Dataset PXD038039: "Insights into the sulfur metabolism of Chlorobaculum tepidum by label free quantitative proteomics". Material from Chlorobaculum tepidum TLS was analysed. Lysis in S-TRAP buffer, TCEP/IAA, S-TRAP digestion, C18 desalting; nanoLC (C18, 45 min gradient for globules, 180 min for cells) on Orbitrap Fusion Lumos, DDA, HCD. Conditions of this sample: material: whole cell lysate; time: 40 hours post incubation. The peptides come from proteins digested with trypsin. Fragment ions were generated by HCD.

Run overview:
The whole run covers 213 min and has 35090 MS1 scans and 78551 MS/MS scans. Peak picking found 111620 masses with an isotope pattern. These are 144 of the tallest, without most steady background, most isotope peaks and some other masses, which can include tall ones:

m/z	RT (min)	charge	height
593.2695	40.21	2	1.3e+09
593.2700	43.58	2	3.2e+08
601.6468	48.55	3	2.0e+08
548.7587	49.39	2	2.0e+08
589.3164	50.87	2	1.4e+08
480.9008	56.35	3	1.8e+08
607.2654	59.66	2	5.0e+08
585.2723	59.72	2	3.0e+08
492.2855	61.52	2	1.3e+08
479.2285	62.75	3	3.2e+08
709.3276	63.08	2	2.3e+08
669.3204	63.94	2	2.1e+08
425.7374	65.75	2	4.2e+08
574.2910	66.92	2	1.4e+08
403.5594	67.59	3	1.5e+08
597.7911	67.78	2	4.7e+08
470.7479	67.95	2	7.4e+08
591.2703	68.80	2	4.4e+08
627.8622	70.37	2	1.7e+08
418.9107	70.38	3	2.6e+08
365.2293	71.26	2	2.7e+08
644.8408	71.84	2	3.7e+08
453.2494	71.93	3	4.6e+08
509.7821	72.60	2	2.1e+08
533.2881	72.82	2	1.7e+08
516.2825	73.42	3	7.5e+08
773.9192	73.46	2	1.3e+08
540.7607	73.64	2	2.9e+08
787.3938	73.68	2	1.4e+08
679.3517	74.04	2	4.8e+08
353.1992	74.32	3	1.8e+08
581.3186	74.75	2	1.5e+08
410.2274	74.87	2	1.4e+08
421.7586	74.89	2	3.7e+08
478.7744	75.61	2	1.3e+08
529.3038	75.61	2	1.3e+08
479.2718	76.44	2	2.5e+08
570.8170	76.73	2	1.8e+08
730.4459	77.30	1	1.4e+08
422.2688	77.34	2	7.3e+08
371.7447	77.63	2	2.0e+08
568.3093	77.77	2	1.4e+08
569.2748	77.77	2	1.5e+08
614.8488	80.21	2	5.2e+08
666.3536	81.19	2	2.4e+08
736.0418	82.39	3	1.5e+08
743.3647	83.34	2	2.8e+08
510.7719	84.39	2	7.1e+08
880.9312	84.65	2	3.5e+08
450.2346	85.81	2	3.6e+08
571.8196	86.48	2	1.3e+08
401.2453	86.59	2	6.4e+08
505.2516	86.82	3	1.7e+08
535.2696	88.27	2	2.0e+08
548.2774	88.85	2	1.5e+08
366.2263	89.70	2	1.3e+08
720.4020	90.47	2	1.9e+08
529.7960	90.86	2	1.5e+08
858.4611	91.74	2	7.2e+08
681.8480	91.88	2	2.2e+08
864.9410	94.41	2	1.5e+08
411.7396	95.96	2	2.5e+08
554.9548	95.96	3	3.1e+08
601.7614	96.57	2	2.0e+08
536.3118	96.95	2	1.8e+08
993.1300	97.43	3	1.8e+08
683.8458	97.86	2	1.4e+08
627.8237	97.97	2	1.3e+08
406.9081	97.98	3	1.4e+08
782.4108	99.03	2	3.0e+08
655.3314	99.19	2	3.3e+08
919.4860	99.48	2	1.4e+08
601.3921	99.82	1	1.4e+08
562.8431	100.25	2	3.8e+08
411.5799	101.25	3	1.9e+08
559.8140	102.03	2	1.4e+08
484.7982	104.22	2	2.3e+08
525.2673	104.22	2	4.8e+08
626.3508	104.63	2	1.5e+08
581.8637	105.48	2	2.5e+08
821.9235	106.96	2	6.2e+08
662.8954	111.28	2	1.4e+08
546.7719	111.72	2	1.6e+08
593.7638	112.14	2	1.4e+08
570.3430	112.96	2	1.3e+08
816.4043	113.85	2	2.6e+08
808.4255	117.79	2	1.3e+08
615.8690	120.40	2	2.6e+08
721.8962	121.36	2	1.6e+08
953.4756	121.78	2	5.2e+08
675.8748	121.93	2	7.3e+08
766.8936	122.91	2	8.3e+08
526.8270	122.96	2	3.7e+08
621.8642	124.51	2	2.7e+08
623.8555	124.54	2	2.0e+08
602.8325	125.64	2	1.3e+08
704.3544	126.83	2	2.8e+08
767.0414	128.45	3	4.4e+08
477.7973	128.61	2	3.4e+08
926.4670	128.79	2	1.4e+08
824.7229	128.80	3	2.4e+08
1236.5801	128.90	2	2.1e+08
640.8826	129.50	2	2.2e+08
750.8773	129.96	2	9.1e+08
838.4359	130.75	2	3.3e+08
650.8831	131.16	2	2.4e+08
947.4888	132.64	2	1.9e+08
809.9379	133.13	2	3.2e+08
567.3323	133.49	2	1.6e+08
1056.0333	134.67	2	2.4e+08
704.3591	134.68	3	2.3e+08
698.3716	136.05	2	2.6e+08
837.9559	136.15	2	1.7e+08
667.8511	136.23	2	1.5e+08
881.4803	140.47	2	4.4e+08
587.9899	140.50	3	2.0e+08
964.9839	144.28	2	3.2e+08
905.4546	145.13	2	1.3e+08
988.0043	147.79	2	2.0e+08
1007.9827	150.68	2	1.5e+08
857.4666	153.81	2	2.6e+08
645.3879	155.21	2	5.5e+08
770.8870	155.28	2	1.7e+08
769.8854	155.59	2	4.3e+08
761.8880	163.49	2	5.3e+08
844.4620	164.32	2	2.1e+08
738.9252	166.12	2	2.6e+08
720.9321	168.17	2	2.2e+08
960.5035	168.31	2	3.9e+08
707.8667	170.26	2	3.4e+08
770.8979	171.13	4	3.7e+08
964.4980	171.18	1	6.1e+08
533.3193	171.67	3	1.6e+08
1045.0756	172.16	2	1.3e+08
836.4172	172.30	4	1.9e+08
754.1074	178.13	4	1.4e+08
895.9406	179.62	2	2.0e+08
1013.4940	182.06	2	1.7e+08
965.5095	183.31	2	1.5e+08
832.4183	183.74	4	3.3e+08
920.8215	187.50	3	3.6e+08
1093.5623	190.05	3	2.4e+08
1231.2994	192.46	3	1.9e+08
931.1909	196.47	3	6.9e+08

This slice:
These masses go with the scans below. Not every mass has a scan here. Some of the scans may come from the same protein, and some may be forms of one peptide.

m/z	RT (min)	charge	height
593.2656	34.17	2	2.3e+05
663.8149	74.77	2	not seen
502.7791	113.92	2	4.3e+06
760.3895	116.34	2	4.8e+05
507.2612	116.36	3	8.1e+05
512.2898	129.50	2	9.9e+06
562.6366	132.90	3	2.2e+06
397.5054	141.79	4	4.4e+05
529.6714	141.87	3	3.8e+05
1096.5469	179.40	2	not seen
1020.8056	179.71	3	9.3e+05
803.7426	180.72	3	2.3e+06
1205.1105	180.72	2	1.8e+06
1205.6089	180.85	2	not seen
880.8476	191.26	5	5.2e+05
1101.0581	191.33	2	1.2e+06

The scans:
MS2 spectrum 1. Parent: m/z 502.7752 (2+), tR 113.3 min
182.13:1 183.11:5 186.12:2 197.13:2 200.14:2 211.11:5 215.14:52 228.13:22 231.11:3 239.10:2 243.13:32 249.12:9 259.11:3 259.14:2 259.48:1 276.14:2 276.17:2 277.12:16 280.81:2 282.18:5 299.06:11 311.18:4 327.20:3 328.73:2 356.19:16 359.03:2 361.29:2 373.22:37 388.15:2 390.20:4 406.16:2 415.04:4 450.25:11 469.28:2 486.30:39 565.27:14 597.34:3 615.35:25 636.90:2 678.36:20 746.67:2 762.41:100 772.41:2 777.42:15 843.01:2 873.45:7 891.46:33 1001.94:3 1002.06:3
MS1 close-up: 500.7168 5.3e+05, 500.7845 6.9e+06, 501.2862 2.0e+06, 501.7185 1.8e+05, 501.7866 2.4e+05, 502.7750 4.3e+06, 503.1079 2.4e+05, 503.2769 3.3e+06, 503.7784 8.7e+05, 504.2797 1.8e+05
Top candidate: LEFEIPTR (prob. 0.99)
Explained peaks:
mz,ion
276.17,y2
373.22,y3
486.30,y4
615.35,y5
762.41,y6
891.46,y7
243.13,b2
390.20,b3
259.14,y2-NH3
356.19,y3-NH3
469.28,y4-NH3
597.34,y5-H2O
873.45,y7-H2O
215.14,a2
249.12,int(EF-CO)
259.11,int(EF-H2O)
277.12,int(EF)
388.15,int(EFE-H2O)
406.16,int(EFE)
Likely co-fragmented peptide: LNVLDFQR [z=2] - b2 228.13, b3 327.20, y3 450.25, y4 565.27, y5 678.36, y6 777.42

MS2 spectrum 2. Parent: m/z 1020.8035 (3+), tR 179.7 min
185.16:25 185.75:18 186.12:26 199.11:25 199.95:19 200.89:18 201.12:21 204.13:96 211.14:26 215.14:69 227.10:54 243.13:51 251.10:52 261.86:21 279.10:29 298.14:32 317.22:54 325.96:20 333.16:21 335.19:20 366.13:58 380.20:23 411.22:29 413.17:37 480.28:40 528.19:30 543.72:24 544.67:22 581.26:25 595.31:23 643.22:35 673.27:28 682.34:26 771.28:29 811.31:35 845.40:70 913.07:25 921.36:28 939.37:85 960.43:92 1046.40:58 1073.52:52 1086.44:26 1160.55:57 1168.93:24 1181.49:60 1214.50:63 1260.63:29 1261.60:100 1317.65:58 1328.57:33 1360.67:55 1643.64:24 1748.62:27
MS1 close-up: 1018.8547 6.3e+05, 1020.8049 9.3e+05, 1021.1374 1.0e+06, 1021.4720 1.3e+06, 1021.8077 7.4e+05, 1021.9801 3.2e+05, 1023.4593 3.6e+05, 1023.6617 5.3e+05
Top candidate: EIPAPEADDDAGFQMLVTSLDYSDYIGK (prob. 0.99)
Explained peaks:
mz,ion
204.13,y2
317.22,y3
480.28,y4
595.31,y5
682.34,y6
845.40,y7
960.43,y8
1073.52,y9
1160.55,y10
1261.60,y11
1360.67,y12
243.13,b2
411.22,b4
1181.49,b12
1328.57,b13
186.12,y2-H2O
215.14,a2
199.11,int(PE-CO)
201.12,int(VT)
211.14,int(IP)
227.10,int(PE)
251.10,int(YS)
279.10,int(DY)
298.14,int(APE)
333.16,int(GFQ)
366.13,int(DYS)
413.17,int(PEAD)
528.19,int(PEADD)
581.26,int(PAPEAD)
643.22,int(PEADDD)

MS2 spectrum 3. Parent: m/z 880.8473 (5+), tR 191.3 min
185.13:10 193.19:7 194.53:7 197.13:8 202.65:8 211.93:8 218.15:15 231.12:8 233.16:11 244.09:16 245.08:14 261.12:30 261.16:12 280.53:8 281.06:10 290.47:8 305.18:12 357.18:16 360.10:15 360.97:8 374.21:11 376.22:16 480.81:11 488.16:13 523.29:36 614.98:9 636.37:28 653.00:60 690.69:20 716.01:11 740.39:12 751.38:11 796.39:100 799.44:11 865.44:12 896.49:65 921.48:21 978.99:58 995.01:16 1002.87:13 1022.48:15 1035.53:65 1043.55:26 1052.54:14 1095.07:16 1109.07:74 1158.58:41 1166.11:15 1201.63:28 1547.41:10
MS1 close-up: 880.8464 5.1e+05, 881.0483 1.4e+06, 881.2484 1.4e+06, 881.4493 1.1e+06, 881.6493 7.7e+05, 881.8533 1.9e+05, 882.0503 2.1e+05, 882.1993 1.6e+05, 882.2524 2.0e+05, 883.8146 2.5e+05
Top candidate: IDRPQADPEKVHDQVLDLFIALGADEDQLDFPYIFASAK (prob. 0.90)
Explained peaks:
mz,ion
218.15,y2
305.18,y3
376.22,y4
523.29,y5
636.37,y6
799.44,y7
896.49,y8
1043.55,y9
1158.58,y10
796.39,b7
1022.48,b9
751.38,b13²⁺
921.48,b16²⁺
978.99,b17²⁺
653.00,b17³⁺
1035.53,b18²⁺
690.69,b18³⁺
1109.07,b19²⁺
185.13,int(IA)
233.16,int(LF-CO)
244.09,int(DQ)
245.08,int(DE)
261.12,int(PY)
261.16,int(LF)
357.18,int(DQL)
360.10,int(DED)
374.21,int(PYI)
488.16,int(DEDQ)

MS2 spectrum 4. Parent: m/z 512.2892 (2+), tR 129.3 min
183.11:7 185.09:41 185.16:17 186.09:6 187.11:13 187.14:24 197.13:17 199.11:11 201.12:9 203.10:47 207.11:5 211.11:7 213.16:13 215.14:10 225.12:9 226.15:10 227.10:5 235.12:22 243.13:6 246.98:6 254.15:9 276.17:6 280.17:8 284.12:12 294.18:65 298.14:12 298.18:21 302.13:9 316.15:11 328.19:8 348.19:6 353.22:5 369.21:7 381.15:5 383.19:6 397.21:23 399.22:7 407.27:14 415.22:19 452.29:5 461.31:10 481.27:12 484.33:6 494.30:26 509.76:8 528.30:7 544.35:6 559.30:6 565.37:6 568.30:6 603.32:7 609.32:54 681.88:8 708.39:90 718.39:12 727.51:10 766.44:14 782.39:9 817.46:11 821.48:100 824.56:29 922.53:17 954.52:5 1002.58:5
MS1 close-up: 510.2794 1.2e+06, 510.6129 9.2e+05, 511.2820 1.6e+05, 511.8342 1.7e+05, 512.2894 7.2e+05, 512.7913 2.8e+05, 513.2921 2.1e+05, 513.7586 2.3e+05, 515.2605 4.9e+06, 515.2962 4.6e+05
Top candidate: TTLVDSIFK (prob. 0.99)
Explained peaks:
mz,ion
294.18,y2
407.27,y3
494.30,y4
609.32,y5
708.39,y6
821.48,y7
922.53,y8
203.10,b2
276.17,y2-H2O
185.09,b2-H2O
298.18,b3-H2O
183.11,int(SI-H2O)
185.16,int(LV-CO)
187.14,int(TL-CO)
197.13,int(TL-H2O)
201.12,int(SI)
213.16,int(LV)
215.14,int(TL)
284.12,int(VDS-H2O)
298.14,int(DSI-H2O)
302.13,int(VDS)
316.15,int(DSI)
328.19,int(LVD)
348.19,int(SIF)
415.22,int(LVDS)

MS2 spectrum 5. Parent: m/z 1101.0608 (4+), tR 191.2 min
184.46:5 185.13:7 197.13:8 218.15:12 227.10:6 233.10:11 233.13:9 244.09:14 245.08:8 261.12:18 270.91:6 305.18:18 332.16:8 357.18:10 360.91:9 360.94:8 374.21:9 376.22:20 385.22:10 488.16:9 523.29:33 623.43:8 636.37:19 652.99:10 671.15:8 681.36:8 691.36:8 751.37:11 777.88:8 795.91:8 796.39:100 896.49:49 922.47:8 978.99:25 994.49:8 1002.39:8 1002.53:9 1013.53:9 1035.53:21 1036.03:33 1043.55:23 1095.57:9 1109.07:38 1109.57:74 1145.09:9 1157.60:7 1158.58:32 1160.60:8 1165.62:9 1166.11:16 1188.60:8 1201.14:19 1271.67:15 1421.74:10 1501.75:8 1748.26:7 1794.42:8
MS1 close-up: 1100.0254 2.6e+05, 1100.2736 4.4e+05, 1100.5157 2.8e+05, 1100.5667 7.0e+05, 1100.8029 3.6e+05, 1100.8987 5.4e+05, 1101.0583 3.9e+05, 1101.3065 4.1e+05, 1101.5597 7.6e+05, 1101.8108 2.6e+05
Top candidate: IDRPQADPEKVHDQVLDLFIALGADEDQLDFPYIFASAK selected as M+1 (prob. 0.90)
Explained peaks:
mz,ion
218.15,y2
305.18,y3
376.22,y4
523.29,y5
636.37,y6
896.49,y8
1043.55,y9
1158.58,y10
1271.67,y11
385.22,b3
681.36,b6
796.39,b7
1501.75,b13
751.37,b13²⁺
978.99,b17²⁺
652.99,b17³⁺
1035.53,b18²⁺
1109.07,b19²⁺
1165.62,b20²⁺
1201.14,b21²⁺
691.36,y12-H2O²⁺
1794.42,y32-NH3²⁺
233.13,b4-NH3²⁺
185.13,int(IA)
227.10,int(PE)
244.09,int(DQ)
245.08,int(DE)
261.12,int(PY)
357.18,int(DQL)
374.21,int(PYI)
488.16,int(DEDQ)
1036.03,b18²⁺+i
1109.57,b19²⁺+i
1166.11,b20²⁺+i

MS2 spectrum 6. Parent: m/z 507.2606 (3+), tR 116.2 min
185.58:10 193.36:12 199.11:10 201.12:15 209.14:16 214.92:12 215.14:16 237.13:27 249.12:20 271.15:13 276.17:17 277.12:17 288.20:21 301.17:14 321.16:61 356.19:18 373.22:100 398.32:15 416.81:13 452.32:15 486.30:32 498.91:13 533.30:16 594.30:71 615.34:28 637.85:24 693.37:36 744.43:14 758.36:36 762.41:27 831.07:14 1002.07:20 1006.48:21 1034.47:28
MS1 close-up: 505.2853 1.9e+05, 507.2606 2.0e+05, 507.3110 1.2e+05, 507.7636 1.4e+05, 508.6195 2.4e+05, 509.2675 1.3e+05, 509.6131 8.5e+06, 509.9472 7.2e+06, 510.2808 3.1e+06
Compared with scan 1, the neutral mass is about 515.22 Da heavier. The peaks in common include that scan's y2, y3, y4, y5 and y6. Shifted by that mass: that scan's b2 to 758.36 (b7 here).
Top candidate: GGMNRLEFEIPTR (prob. 0.99)
Explained peaks:
mz,ion
276.17,y2
373.22,y3
486.30,y4
615.34,y5
762.41,y6
637.85,y10²⁺
758.36,b7
1034.47,b9
356.19,y3-NH3
1006.48,a9

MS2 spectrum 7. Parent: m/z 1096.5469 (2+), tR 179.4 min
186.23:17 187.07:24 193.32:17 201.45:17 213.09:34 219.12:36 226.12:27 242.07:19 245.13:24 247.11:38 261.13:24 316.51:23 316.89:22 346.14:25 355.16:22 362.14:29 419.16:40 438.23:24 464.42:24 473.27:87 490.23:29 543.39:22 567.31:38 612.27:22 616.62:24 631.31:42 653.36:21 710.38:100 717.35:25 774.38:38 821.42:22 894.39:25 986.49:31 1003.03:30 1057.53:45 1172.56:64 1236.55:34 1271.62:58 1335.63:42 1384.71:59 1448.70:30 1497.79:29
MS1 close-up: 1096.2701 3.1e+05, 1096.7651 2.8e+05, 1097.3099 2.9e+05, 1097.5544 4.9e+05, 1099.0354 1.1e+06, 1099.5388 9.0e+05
Top candidate: M(ox)VDGVLLLVDAFEGPM(ox)PQTK (prob. 0.90)
Explained peaks:
mz,ion
473.27,y4
717.35,y6
774.38,y7
1236.55,y11
1335.63,y12
1448.70,y13
247.11,b2
362.14,b3
419.16,b4
631.31,b6
653.36,y6-CH4SO
710.38,y7-CH4SO
986.49,y9-CH4SO
1057.53,y10-CH4SO
1172.56,y11-CH4SO
1271.62,y12-CH4SO
1384.71,y13-CH4SO
1497.79,y14-CH4SO
355.16,b4-CH4SO
567.31,b6-CH4SO
219.12,a2

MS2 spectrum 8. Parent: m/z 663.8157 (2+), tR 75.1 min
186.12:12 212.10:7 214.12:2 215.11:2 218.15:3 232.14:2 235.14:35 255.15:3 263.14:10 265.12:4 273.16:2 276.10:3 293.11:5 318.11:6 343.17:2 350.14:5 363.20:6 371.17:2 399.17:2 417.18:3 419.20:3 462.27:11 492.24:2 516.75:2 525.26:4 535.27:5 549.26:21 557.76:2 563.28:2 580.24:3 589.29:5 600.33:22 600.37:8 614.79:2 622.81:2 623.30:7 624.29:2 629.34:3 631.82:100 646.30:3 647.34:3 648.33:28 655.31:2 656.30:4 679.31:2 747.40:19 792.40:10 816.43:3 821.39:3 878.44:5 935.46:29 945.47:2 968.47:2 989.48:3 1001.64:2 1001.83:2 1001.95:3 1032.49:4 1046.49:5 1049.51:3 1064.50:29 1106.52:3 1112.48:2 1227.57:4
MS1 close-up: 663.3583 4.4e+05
Top candidate: VYEGMVVGESTR (prob. 0.90)
Explained peaks:
mz,ion
363.20,y3
492.24,y4
549.26,y5
648.33,y6
747.40,y7
878.44,y8
935.46,y9
1064.50,y10
1227.57,y11
263.14,b2
580.24,b5
679.31,b6
1046.49,y10-H2O
235.14,a2
655.31,parent-NH3²⁺
265.12,int(YE-CO)
293.11,int(YE)
318.11,int(EGM)
350.14,int(YEG)
417.18,int(EGMV)

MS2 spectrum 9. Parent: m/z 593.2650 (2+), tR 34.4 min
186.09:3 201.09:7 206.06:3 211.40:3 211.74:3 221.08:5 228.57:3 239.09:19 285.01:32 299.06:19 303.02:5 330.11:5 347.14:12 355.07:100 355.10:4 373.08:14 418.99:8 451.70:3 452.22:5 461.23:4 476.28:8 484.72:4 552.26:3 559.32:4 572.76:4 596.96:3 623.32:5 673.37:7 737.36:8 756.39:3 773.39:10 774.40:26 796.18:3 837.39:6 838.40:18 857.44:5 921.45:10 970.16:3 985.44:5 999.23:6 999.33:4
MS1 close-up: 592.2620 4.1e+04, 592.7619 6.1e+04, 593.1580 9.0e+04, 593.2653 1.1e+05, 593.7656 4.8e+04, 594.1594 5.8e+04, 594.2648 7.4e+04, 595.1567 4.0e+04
Top candidate: AEM(ox)TNM(ox)STLR (prob. 0.90)
Explained peaks:
mz,ion
476.28,y4
623.32,y5
737.36,y6
838.40,y7
985.44,y8
201.09,b2
559.32,y5-CH4SO
673.37,y6-CH4SO
921.45,y8-CH4SO
330.11,b3-H2O

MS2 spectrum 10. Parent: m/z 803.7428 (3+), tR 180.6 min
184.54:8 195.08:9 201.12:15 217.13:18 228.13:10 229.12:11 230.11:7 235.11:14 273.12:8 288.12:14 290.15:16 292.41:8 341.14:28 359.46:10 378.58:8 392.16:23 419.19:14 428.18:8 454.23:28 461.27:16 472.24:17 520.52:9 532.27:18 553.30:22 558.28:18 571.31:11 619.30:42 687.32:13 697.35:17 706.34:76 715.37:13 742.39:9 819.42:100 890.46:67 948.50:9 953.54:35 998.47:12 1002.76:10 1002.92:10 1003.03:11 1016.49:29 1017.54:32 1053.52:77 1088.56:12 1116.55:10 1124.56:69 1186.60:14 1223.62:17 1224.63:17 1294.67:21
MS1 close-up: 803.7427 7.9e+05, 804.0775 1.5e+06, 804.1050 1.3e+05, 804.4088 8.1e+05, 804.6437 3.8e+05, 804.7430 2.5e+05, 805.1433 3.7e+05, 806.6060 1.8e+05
Top candidate: ETGALVSAETGVAVAYAISSLEDR (prob. 0.99)
Explained peaks:
mz,ion
290.15,y2
419.19,y3
532.27,y4
619.30,y5
706.34,y6
819.42,y7
890.46,y8
1053.52,y9
1124.56,y10
1223.62,y11
1294.67,y12
288.12,b3
472.24,b5
571.31,b6
1016.49,b11
1186.60,b13
273.12,y2-NH3
341.14,b4-H2O
454.23,b5-H2O
553.30,b6-H2O
998.47,b11-H2O
201.12,int(IS)
228.13,int(GVA)
230.11,int(TGA)
235.11,int(AY)
1224.63,y11+i

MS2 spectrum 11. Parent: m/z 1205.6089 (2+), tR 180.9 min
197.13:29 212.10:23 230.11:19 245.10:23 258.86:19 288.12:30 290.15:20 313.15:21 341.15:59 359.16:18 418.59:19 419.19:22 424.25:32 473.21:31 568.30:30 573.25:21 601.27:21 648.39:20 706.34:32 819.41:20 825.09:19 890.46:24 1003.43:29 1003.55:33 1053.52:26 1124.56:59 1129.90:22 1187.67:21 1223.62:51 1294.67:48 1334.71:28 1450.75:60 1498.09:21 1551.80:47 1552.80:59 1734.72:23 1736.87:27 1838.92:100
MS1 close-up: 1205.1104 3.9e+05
Top candidate: ETGALVSAETGVAVAYAISSLEDR selected as M+1 (prob. 0.99)
Explained peaks:
mz,ion
290.15,y2
419.19,y3
706.34,y6
819.41,y7
890.46,y8
1053.52,y9
1124.56,y10
1223.62,y11
1294.67,y12
1450.75,y14
1551.80,y15
1838.92,y18
288.12,b3
359.16,b4
341.15,b4-H2O
212.10,int(TGA-H2O)
230.11,int(TGA)
1552.80,y15+i

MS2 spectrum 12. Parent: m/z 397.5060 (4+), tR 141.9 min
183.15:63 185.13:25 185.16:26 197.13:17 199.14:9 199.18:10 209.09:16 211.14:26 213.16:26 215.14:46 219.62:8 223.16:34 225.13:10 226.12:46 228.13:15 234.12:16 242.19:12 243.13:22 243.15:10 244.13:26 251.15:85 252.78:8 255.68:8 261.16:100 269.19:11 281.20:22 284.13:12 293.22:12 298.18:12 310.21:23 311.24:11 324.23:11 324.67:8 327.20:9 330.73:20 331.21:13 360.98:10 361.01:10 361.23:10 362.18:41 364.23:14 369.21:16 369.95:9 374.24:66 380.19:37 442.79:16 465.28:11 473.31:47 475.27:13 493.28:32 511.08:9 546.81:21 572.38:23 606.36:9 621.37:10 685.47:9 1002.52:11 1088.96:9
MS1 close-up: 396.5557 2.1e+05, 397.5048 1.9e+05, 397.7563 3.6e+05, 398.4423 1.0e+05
Top candidate: ALELHLKPIVVINK (prob. 0.90)
Explained peaks:
mz,ion
261.16,y2
374.24,y3
473.31,y4
572.38,y5
685.47,y6
185.13,b2
243.15,y2-H2O
244.13,y2-NH3
310.21,int(PIV)
327.20,int(VIN)
362.18,int(ELH-H2O)
364.23,int(LHL)
380.19,int(ELH)
493.28,int(LELH)

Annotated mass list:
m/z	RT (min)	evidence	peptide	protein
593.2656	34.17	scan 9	AEM(ox)TNM(ox)STLR	typA
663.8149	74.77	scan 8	VYEGMVVGESTR	typA
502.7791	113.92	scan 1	LEFEIPTR	typA
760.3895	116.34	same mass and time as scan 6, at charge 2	GGMNRLEFEIPTR	typA
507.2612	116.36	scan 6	GGMNRLEFEIPTR	typA
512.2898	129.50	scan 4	TTLVDSIFK	typA
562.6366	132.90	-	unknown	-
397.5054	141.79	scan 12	ALELHLKPIVVINK	typA
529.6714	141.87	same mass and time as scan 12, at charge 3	ALELHLKPIVVINK	typA
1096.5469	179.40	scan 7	M(ox)VDGVLLLVDAFEGPM(ox)PQTK	typA
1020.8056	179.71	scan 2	EIPAPEADDDAGFQMLVTSLDYSDYIGK	typA
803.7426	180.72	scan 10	ETGALVSAETGVAVAYAISSLEDR	typA
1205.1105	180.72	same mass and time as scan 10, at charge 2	ETGALVSAETGVAVAYAISSLEDR	typA
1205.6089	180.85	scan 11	ETGALVSAETGVAVAYAISSLEDR selected as M+1	typA
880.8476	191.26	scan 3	IDRPQADPEKVHDQVLDLFIALGADEDQLDFPYIFASAK	typA
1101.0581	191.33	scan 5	IDRPQADPEKVHDQVLDLFIALGADEDQLDFPYIFASAK selected as M+1	typA

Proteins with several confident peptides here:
- Scans 1, 2, 3, 4, 5, 6, 7, 8, 9, 10, 11 and 12: 10 peptides of Large ribosomal subunit assembly factor BipA (typA, Q8KCJ5). These scans cover residues 21-29, 93-112, 118-170, 195-222, 426-448, 485-508 and 519-530 of its 609 residues.